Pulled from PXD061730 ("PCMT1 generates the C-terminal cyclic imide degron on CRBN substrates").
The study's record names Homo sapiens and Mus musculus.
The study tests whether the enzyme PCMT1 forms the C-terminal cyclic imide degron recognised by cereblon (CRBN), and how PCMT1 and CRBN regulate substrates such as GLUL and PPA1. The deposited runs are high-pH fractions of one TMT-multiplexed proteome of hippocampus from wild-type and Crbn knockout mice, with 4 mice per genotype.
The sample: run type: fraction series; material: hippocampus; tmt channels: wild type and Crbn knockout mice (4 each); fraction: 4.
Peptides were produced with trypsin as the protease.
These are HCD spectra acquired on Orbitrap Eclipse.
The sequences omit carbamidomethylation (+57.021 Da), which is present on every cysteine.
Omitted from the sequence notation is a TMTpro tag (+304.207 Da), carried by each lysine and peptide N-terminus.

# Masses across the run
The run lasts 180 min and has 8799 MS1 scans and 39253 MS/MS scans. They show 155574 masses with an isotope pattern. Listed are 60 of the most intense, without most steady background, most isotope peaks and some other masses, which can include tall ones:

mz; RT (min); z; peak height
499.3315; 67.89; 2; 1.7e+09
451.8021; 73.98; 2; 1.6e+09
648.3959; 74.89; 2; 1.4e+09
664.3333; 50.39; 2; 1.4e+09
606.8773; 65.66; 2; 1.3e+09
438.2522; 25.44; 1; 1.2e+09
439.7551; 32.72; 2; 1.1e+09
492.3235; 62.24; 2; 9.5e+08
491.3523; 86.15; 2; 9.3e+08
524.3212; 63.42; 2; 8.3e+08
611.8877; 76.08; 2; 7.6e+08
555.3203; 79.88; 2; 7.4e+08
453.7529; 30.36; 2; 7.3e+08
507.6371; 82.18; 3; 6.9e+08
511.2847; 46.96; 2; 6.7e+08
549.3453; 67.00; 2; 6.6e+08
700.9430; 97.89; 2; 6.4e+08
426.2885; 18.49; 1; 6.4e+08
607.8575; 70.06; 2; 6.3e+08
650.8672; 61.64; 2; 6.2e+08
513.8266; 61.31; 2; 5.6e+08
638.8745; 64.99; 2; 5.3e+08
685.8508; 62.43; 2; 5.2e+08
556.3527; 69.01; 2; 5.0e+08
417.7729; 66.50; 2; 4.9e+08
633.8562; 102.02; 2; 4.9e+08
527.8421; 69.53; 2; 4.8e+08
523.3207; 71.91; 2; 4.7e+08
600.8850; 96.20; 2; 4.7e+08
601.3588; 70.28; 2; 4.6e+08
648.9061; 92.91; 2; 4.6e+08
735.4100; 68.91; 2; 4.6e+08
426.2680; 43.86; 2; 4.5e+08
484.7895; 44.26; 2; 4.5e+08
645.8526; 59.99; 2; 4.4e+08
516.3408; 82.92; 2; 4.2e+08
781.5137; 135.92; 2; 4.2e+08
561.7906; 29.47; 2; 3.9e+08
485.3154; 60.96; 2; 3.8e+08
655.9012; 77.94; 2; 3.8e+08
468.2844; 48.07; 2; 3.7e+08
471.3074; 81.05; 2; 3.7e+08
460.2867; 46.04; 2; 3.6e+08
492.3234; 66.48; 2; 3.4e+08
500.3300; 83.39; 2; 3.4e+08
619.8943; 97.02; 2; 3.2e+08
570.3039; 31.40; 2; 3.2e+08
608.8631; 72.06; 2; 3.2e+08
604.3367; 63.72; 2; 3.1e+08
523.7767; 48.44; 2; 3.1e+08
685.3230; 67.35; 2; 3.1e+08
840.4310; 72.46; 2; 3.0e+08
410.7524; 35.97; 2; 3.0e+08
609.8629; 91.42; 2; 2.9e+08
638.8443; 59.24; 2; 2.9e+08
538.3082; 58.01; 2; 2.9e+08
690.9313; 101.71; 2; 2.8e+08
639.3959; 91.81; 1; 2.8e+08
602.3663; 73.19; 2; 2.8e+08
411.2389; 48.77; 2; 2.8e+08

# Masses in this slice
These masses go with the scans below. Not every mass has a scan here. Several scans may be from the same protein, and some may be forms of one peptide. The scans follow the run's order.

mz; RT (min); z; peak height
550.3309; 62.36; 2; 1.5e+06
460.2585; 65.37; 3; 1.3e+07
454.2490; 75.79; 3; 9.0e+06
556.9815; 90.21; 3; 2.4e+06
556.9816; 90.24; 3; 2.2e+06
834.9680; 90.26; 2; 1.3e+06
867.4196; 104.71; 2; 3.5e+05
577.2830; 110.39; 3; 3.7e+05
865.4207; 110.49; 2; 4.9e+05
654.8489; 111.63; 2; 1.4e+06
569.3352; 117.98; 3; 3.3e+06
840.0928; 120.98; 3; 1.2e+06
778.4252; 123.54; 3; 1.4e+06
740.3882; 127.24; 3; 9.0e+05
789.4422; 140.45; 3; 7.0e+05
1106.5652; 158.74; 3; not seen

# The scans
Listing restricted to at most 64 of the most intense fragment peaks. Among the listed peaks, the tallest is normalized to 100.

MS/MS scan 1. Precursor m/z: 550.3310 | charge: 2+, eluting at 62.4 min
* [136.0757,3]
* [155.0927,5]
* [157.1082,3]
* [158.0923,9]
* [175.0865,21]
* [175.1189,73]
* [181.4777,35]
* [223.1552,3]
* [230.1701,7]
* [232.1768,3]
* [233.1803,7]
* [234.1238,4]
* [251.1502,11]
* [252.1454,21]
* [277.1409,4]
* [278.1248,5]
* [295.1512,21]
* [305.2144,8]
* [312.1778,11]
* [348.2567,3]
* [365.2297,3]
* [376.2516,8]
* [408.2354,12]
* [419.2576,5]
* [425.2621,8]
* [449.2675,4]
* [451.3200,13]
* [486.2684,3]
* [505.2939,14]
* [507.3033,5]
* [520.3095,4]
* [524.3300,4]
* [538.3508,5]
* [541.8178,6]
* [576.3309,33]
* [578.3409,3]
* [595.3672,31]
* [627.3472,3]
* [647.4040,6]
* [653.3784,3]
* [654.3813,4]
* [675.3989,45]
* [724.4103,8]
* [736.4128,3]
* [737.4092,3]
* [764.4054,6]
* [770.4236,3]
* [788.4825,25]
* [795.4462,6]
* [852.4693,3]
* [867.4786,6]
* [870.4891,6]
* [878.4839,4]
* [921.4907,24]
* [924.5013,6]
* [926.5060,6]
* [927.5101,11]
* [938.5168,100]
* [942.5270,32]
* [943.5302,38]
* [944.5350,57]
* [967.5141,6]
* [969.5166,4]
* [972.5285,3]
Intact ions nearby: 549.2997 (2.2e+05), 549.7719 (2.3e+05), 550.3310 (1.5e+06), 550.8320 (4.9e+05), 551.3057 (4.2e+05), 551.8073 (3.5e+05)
Marked peaks: 175.12 = y1, 312.18 = y2, 425.26 = y3, 524.33 = y4, 595.37 = y5, 724.41 = y6, 376.25 = b1, 505.29 = b2, 576.33 = b3, 675.40 = b4, 788.48 = b5, 157.11 = y1-H2O, 158.09 = y1-NH3, 295.15 = y2-NH3, 408.24 = y3-NH3, 507.30 = y4-NH3, 578.34 = y5-NH3, 348.26 = a1, 647.40 = a4, 541.82 = prec-NH3++, 305.21 = intact tag
Likeliest peptide: AEAVLHR (99%)

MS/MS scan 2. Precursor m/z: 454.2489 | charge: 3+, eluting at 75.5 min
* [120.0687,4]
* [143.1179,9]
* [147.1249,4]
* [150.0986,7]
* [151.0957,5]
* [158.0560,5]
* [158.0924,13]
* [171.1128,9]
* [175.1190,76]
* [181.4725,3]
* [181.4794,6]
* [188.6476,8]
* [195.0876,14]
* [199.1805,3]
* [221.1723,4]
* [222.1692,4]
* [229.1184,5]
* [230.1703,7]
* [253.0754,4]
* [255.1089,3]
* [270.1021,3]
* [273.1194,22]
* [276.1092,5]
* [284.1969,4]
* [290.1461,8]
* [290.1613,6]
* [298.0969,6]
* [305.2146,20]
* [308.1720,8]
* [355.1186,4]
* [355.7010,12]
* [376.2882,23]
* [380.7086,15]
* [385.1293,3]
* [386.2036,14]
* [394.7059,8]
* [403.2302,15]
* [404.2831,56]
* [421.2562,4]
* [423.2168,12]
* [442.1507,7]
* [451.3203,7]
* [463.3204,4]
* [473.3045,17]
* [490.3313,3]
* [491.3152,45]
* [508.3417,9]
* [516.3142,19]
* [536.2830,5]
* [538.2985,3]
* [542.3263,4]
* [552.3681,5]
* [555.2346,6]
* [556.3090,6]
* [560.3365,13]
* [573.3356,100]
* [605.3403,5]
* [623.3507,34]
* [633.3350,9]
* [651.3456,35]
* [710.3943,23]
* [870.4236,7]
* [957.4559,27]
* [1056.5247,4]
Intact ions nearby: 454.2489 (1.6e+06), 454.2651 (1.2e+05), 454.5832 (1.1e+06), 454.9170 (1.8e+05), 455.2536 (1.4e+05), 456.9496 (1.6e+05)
Marked peaks: 175.12 = y1, 290.15 = y2, 403.23 = y3, 516.31 = y4, 573.34 = y5, 710.39 = y6, 355.70 = y6++, 870.42 = y7, 957.46 = y8, 404.28 = b1, 491.32 = b2, 651.35 = b3, 394.71 = b4++, 423.22 = b5++, 158.09 = y1-NH3, 273.12 = y2-NH3, 386.20 = y3-NH3, 556.31 = y5-NH3, 473.30 = b2-H2O, 633.34 = b3-H2O, 376.29 = a1, 463.32 = a2, 623.35 = a3, 143.12 = int GL-CO, 171.11 = int GL, 195.09 = int HG, 229.12 = int LD, 270.10 = int CH-CO, 284.20 = int GLL, 298.10 = int CH, 308.17 = int HGL, 355.12 = int CHG, 385.13 = int SCH, 421.26 = int HGLL, 442.15 = int SCHG, 305.21 = intact tag
Likeliest peptide: VSCHGLLDR (99%)

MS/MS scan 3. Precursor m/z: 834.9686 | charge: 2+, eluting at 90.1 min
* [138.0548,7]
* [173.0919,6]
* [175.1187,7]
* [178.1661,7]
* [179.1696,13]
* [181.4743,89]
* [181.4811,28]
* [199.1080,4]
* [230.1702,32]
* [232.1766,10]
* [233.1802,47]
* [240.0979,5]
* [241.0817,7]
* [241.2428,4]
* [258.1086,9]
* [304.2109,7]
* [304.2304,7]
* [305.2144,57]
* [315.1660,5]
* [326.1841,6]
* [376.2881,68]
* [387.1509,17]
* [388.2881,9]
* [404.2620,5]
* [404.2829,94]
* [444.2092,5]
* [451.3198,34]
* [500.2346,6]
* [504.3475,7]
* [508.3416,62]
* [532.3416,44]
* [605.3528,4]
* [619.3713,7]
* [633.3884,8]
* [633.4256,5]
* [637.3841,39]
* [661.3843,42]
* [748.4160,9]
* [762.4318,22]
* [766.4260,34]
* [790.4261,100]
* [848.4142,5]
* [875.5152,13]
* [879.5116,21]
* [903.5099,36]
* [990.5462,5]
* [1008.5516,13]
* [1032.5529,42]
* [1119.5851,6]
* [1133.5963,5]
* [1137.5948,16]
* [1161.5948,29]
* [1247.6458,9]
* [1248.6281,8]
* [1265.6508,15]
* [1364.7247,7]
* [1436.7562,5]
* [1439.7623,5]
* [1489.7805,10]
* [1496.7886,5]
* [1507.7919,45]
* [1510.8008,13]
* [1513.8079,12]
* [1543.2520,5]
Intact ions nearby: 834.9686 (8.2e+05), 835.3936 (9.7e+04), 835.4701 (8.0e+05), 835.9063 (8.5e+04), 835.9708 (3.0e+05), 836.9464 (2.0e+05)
Marked peaks: 451.32 = y1, 508.34 = y2, 637.38 = y3, 766.43 = y4, 879.51 = y5, 1008.55 = y6, 1137.59 = y7, 1265.65 = y8, 404.28 = b1, 532.34 = b2, 661.38 = b3, 790.43 = b4, 903.51 = b5, 1032.55 = b6, 1161.59 = b7, 619.37 = y3-H2O, 748.42 = y4-H2O, 990.55 = y6-H2O, 1119.59 = y7-H2O, 1247.65 = y8-H2O, 1248.63 = y8-NH3, 376.29 = a1, 504.35 = a2, 633.39 = a3, 762.43 = a4, 875.52 = a5, 1133.60 = a7, 240.10 = int QE-H2O, 258.11 = int QE, 387.15 = int QEE, 500.23 = int QEEI, 305.21 = intact tag
Likeliest peptide: VQEEIEEGK (99%)

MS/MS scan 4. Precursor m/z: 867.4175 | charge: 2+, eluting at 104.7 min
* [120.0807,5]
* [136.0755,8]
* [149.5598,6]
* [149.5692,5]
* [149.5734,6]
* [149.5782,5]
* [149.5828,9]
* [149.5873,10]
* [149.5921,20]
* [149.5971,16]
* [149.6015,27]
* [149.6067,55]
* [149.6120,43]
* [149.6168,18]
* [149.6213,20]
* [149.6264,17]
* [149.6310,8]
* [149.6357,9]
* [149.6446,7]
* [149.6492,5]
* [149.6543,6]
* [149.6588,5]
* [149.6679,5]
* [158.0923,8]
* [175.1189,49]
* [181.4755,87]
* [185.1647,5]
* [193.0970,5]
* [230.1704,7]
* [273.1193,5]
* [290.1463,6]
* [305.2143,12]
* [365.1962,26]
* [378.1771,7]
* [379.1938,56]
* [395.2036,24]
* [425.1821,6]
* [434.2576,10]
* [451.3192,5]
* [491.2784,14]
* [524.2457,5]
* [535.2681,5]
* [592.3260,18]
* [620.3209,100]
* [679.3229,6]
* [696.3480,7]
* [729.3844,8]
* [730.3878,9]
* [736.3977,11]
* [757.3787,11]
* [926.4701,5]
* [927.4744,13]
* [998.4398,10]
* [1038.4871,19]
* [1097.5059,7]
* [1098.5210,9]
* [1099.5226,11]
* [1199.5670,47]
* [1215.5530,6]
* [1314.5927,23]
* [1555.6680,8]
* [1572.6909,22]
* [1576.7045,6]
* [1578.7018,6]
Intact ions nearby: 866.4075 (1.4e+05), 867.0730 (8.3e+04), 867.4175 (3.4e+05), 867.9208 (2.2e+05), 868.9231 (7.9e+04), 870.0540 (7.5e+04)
Marked peaks: 175.12 = y1, 395.20 = y3, 524.25 = y4, 736.40 = y6, 1199.57 = y10, 1314.59 = y11, 535.27 = b2, 679.32 = b4, 998.44 = b6, 1097.51 = b7, 158.09 = y1-NH3, 378.18 = y3-NH3, 1038.49 = y8-NH3, 136.08 = imm. Y, 305.21 = intact tag
Likeliest peptide: DDGSW(+3.99)EVIEGYR (90%)

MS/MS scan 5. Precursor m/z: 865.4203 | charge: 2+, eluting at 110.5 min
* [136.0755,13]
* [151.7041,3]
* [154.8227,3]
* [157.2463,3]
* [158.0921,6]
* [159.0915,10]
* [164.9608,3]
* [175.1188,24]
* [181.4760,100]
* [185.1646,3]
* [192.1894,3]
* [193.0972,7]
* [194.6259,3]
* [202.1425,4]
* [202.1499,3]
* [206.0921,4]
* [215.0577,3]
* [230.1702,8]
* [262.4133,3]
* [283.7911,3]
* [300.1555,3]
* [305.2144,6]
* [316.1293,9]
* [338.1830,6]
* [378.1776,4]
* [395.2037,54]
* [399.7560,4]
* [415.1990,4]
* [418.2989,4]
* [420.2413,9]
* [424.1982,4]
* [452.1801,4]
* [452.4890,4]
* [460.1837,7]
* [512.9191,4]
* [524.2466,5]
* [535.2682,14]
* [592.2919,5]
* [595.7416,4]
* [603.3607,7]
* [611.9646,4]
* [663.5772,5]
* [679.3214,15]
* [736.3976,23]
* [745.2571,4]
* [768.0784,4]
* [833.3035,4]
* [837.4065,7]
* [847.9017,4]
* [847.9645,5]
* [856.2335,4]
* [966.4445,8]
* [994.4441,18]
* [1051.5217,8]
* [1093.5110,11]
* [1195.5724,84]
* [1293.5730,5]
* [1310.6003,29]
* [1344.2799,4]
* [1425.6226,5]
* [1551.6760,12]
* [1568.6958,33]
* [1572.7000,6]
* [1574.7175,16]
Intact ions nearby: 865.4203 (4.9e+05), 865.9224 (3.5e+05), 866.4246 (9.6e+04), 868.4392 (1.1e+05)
Relative to scan 4, this peptide measures about 3.99 Da lighter. The peaks in common include that scan's b2, b4, y1, y3, y4 and y6. Moved by the same mass: that scan's b6 to 994.44, b7 to 1093.51, y10 to 1195.57, y11 to 1310.60.
Marked peaks: 175.12 = y1, 338.18 = y2, 395.20 = y3, 524.25 = y4, 736.40 = y6, 1051.52 = y8, 1195.57 = y10, 1310.60 = y11, 420.24 = b1, 535.27 = b2, 592.29 = b3, 679.32 = b4, 994.44 = b6, 1093.51 = b7, 158.09 = y1-NH3, 378.18 = y3-NH3, 1293.57 = y11-NH3, 966.44 = a6, 300.16 = int IEG, 316.13 = int WE, 415.20 = int WEV, 460.18 = int GSWE, 136.08 = imm. Y, 159.09 = imm. W, 305.21 = intact tag
Likeliest peptide: DDGSWEVIEGYR (99%)

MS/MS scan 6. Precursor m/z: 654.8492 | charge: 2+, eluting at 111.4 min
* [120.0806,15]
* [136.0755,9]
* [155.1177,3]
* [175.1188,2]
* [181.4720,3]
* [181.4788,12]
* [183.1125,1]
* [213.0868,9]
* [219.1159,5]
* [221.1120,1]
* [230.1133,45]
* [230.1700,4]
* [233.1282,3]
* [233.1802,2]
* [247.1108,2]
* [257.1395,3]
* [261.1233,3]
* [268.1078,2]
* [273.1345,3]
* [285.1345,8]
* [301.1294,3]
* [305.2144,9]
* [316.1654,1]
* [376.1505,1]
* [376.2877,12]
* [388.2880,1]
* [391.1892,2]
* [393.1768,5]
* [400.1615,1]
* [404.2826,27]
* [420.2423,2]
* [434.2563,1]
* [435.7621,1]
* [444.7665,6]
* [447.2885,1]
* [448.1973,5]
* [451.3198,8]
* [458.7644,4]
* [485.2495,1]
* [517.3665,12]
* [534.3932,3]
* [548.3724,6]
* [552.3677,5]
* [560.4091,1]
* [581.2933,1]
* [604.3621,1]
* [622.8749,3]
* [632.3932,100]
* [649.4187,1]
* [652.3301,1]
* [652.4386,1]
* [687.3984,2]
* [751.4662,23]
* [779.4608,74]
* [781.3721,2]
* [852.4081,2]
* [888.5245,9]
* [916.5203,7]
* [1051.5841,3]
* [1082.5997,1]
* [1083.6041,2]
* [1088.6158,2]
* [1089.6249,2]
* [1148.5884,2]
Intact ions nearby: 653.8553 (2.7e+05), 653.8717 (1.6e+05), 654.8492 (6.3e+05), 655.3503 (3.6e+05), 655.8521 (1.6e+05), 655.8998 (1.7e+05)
Marked peaks: 230.11 = y2, 393.18 = y3, 404.28 = b1, 517.37 = b2, 632.39 = b3, 779.46 = b4, 916.52 = b5, 458.76 = b5++, 213.09 = y2-NH3, 376.15 = y3-NH3, 376.29 = a1, 751.47 = a4, 888.52 = a5, 233.13 = int YP-CO, 257.14 = int FH-CO, 261.12 = int YP, 273.13 = int HY-CO, 285.13 = int FH, 301.13 = int HY, 400.16 = int DFH, 448.20 = int FHY, 120.08 = imm. F, 136.08 = imm. Y, 305.21 = intact tag
Likeliest peptide: VIDFHYPN (98%)

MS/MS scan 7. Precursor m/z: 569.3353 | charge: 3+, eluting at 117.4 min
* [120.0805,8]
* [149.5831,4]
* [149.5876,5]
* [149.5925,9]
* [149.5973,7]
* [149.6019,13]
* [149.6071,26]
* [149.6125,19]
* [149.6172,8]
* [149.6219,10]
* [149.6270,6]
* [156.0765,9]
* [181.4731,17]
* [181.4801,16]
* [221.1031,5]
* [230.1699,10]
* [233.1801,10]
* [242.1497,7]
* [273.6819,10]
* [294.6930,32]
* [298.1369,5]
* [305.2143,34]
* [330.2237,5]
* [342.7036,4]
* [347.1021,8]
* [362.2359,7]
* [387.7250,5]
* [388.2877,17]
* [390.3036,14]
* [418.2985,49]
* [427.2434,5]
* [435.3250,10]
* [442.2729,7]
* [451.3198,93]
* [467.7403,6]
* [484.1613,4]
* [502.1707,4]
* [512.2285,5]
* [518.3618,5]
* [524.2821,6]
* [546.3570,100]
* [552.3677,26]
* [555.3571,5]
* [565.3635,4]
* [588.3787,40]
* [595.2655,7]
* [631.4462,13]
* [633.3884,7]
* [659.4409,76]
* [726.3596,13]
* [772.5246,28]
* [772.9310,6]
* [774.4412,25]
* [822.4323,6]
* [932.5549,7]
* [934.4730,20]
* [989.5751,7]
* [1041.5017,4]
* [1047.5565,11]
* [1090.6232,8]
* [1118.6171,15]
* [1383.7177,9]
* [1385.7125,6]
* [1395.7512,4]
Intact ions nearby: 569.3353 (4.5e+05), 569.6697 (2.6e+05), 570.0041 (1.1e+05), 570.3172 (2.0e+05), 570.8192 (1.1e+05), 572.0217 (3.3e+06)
Marked peaks: 451.32 = y1, 588.38 = y2, 294.69 = y2++, 774.44 = y4, 387.73 = y4++, 934.47 = y5, 467.74 = y5++, 1047.56 = y6, 524.28 = y6++, 418.30 = b1, 546.36 = b2, 659.44 = b3, 772.52 = b4, 932.55 = b5, 989.58 = b6, 1118.62 = b7, 390.30 = a1, 518.36 = a2, 631.45 = a3, 1090.62 = a7, 242.15 = int QL, 347.10 = int CGE, 484.16 = int CGEH, 305.21 = intact tag
Likeliest peptide: LQLLCGEHK (99%)

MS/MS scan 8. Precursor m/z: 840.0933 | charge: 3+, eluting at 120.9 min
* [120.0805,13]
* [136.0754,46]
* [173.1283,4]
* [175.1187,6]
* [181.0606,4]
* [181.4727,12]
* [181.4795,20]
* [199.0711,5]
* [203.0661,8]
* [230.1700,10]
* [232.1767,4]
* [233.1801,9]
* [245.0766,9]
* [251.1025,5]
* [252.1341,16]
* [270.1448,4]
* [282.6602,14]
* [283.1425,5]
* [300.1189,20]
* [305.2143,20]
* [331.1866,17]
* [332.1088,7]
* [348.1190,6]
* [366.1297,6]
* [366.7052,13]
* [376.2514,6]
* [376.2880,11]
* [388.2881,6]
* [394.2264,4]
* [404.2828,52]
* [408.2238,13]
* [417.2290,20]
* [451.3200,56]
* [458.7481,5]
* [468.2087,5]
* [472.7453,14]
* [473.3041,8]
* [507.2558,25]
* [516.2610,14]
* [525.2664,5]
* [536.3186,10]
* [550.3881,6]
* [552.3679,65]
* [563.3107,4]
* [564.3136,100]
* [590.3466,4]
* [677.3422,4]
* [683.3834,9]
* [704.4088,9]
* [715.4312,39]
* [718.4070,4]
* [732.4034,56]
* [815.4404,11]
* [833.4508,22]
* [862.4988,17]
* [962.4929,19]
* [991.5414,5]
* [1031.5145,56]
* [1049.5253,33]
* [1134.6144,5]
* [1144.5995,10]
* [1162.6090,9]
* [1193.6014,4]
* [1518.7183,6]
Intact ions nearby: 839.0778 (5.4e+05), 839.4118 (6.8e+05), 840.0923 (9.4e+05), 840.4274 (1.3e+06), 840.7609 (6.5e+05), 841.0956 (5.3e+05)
Marked peaks: 451.32 = y1, 552.37 = y2, 715.43 = y3, 862.50 = y4, 991.54 = y5, 1193.60 = y7, 404.28 = b1, 564.31 = b2, 732.40 = b4, 833.45 = b5, 962.49 = b6, 1049.53 = b7, 1162.61 = b8, 815.44 = b5-H2O, 1031.51 = b7-H2O, 1144.60 = b8-H2O, 376.29 = a1, 536.32 = a2, 704.41 = a4, 1134.61 = a8, 203.07 = int SD, 245.08 = int DE, 251.10 = int YS, 252.13 = int PAT-H2O, 270.14 = int PAT, 332.11 = int SDE, 348.12 = int YSD-H2O, 366.13 = int YSD, 120.08 = imm. F, 136.08 = imm. Y, 305.21 = intact tag
Likeliest peptide: VCPATESIYSDEFYTK (99%)

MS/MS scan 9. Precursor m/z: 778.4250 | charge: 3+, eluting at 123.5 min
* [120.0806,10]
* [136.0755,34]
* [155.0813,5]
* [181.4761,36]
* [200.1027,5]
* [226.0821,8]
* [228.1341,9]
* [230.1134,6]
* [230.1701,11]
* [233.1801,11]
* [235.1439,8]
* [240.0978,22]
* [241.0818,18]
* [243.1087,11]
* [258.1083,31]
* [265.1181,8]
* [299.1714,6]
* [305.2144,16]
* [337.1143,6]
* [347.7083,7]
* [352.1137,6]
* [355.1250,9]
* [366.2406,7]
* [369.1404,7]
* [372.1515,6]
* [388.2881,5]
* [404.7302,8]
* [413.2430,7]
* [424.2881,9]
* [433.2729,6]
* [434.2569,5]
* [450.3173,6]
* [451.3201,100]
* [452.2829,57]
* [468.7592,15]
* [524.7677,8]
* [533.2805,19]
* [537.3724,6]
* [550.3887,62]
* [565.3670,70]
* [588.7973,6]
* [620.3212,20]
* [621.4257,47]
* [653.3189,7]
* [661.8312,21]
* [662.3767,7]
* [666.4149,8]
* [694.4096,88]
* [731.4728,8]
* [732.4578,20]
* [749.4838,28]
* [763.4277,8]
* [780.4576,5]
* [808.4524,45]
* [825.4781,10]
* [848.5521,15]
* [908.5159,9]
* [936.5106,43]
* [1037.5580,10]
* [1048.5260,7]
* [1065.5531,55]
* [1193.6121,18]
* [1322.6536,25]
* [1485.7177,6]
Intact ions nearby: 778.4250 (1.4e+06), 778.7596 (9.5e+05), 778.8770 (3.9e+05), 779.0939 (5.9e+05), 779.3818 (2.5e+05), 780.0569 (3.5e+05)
Marked peaks: 451.32 = y1, 550.39 = y2, 621.43 = y3, 749.48 = y4, 848.55 = y5, 452.28 = b1, 565.37 = b2, 694.41 = b3, 808.45 = b4, 936.51 = b5, 1065.55 = b6, 1193.61 = b7, 1322.65 = b8, 1485.72 = b9, 731.47 = y4-H2O, 732.46 = y4-NH3, 1048.53 = b6-NH3, 424.29 = a1, 537.37 = a2, 666.41 = a3, 780.46 = a4, 908.52 = a5, 1037.56 = a6, 200.10 = int QA, 228.13 = int VQ, 230.11 = int QE-CO, 240.10 = int QE-H2O, 243.11 = int NQ, 258.11 = int QE, 299.17 = int VQA, 372.15 = int ENQ, 120.08 = imm. F, 136.08 = imm. Y, 305.21 = intact tag
Likeliest peptide: FLENQEQEYVQAVK (99%)

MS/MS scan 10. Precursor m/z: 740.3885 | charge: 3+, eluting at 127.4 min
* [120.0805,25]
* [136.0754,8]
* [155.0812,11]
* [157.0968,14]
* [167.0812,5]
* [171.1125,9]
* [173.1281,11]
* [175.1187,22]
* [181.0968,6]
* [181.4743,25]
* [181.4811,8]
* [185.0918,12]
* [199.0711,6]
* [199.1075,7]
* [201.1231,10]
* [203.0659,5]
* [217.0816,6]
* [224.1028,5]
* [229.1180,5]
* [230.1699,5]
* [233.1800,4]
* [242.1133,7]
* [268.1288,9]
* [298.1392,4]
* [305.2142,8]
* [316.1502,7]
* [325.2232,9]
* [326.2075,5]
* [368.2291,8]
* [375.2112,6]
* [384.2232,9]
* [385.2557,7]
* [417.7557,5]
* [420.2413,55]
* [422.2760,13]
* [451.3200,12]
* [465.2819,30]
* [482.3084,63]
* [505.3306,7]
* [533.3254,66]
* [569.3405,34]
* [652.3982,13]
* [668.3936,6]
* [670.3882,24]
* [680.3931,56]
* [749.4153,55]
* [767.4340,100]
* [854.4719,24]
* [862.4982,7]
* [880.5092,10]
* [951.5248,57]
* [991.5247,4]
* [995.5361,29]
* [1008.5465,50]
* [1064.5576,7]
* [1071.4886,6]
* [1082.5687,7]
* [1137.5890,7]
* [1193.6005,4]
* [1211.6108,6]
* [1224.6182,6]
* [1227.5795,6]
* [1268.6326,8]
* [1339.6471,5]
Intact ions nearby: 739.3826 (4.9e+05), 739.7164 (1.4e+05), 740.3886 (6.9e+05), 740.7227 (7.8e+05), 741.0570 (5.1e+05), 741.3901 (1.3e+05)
Marked peaks: 175.12 = y1, 385.26 = y3, 482.31 = y4, 569.34 = y5, 670.39 = y6, 384.22 = y7++, 854.47 = y8, 951.52 = y9, 1008.55 = y10, 1137.59 = y11, 1224.62 = y12, 1339.65 = y13, 420.24 = b1, 533.33 = b2, 680.39 = b3, 880.51 = b5, 995.54 = b6, 1082.57 = b7, 1211.61 = b8, 1268.63 = b9, 368.23 = y3-NH3, 465.28 = y4-NH3, 991.52 = y10-NH3, 749.42 = b4-H2O, 862.50 = b5-H2O, 1064.56 = b7-H2O, 1193.60 = b8-H2O, 505.33 = a2, 652.40 = a3, 155.08 = int GP, 157.10 = int PS-CO, 167.08 = int PS-H2O, 171.11 = int PT-CO, 173.13 = int SL-CO, 181.10 = int PT-H2O, 185.09 = int PS, 199.07 = int SE-H2O, 199.11 = int PT, 201.12 = int SL, 203.07 = int DS, 217.08 = int SE, 224.10 = int GPS-H2O, 229.12 = int LD, 242.11 = int GPS, 298.14 = int SLD-H2O, 316.15 = int SLD, 120.08 = imm. F, 305.21 = intact tag
Likeliest peptide: DLFSLDSEGPSPTSPPLR (99%)

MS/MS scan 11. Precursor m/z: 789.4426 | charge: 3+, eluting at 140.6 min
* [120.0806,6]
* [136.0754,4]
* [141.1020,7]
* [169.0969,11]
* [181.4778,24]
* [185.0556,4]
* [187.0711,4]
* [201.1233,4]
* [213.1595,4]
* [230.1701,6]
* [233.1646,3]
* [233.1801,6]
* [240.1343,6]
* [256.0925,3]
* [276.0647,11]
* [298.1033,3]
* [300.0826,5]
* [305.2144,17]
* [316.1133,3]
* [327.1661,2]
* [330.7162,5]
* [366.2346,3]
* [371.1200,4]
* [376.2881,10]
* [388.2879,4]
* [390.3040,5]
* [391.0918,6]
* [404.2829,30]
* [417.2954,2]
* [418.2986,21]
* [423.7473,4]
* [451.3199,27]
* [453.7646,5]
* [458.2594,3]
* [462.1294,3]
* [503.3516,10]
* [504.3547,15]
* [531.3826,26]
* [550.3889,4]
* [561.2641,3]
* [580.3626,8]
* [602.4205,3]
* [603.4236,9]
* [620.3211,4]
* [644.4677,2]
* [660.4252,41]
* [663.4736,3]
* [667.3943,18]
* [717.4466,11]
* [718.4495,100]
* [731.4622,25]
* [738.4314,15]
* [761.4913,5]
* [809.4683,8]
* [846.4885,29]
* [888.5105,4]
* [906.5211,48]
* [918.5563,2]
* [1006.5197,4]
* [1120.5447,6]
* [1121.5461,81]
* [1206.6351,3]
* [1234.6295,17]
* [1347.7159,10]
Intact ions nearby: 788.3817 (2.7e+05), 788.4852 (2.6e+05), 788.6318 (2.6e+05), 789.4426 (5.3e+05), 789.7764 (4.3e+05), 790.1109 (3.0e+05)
Marked peaks: 451.32 = y1, 580.36 = y2, 667.39 = y3, 738.43 = y4, 809.47 = y5, 906.52 = y6, 453.76 = y6++, 418.30 = b1, 531.38 = b2, 660.43 = b3, 731.46 = b4, 846.49 = b5, 1006.52 = b6, 1121.55 = b7, 1234.63 = b8, 1347.72 = b9, 888.51 = y6-H2O, 390.30 = a1, 1206.64 = a8, 141.10 = int PA-CO, 169.10 = int PA, 187.07 = int AD, 240.13 = int PAA, 276.06 = int DC, 298.10 = int EAD-H2O, 316.11 = int EAD, 327.17 = int PAAS, 391.09 = int DCD, 462.13 = int ADCD, 305.21 = intact tag
Likeliest peptide: ILEADCDILIPAASEK (99%)

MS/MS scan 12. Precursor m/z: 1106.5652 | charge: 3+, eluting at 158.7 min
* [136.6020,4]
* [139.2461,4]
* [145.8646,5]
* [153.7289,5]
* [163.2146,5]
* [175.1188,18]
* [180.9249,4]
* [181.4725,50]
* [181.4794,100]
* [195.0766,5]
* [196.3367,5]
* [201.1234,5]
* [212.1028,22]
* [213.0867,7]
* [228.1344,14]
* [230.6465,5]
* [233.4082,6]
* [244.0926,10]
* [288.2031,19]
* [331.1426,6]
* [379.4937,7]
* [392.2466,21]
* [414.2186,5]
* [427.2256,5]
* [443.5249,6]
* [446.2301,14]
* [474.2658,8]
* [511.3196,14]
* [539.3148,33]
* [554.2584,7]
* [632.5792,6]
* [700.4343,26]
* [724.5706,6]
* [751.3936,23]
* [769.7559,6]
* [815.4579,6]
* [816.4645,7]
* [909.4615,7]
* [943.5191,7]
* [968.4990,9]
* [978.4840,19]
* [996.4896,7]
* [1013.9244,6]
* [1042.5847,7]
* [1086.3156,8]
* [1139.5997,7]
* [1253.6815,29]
Marked peaks: 175.12 = y1, 288.20 = y2, 474.27 = y4, 700.43 = y6, 815.46 = y7, 943.52 = y8, 1042.58 = y9, 1253.68 = y11, 392.25 = b1, 539.31 = b2, 751.39 = b4, 909.46 = b6, 996.49 = b7, 1139.60 = y10-NH3, 978.48 = b7-H2O, 511.32 = a2, 968.50 = a7, 201.12 = int SL, 212.10 = int NP, 213.09 = int PD, 228.13 = int LN, 244.09 = int QD, 554.26 = int PNVQD
Likeliest peptide: SFPDTGSLNLDLEEQNPNVQDILGELR (99%)

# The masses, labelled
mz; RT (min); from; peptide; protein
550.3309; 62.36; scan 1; AEAVLHR; Uba6
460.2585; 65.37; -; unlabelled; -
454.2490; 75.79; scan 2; VSCHGLLDR; Cpne6
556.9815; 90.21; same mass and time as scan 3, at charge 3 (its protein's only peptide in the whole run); VQEEIEEGK; Lhfpl2 (rests on one peptide)
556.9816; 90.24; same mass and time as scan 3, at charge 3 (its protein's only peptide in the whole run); VQEEIEEGK; Lhfpl2 (rests on one peptide)
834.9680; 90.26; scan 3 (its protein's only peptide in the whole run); VQEEIEEGK; Lhfpl2 (rests on one peptide)
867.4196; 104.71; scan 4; DDGSW(+3.99)EVIEGYR; Glud1 (or a close relative)
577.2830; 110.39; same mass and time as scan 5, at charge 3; DDGSWEVIEGYR; Glud1 (or a close relative)
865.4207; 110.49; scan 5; DDGSWEVIEGYR; Glud1 (or a close relative)
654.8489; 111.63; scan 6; VIDFHYPN; Gad2
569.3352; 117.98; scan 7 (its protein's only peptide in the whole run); LQLLCGEHK; Mtx1 (rests on one peptide)
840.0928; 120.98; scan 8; VCPATESIYSDEFYTK; Uba6
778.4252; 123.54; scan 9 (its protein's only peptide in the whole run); FLENQEQEYVQAVK; Anxa1 (rests on one peptide)
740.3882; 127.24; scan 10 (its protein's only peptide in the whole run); DLFSLDSEGPSPTSPPLR; Pagr1a (rests on one peptide)
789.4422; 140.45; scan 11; ILEADCDILIPAASEK; Glud1
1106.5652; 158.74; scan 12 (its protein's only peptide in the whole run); SFPDTGSLNLDLEEQNPNVQDILGELR; Nelfa (rests on one peptide)

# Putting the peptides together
- Scans 1 and 8: 2 peptides of Ubiquitin-like modifier-activating enzyme 6 (Uba6, Q8C7R4). These scans cover residues 119-125 and 545-560 of its 1053 residues.
- Scans 4, 5 and 11: 2 peptides of Glutamate dehydrogenase 1, mitochondrial (Glud1, P26443). These scans cover residues 125-136 and 371-386 of its 558 residues. 1 of the peptides could also come from a close relative.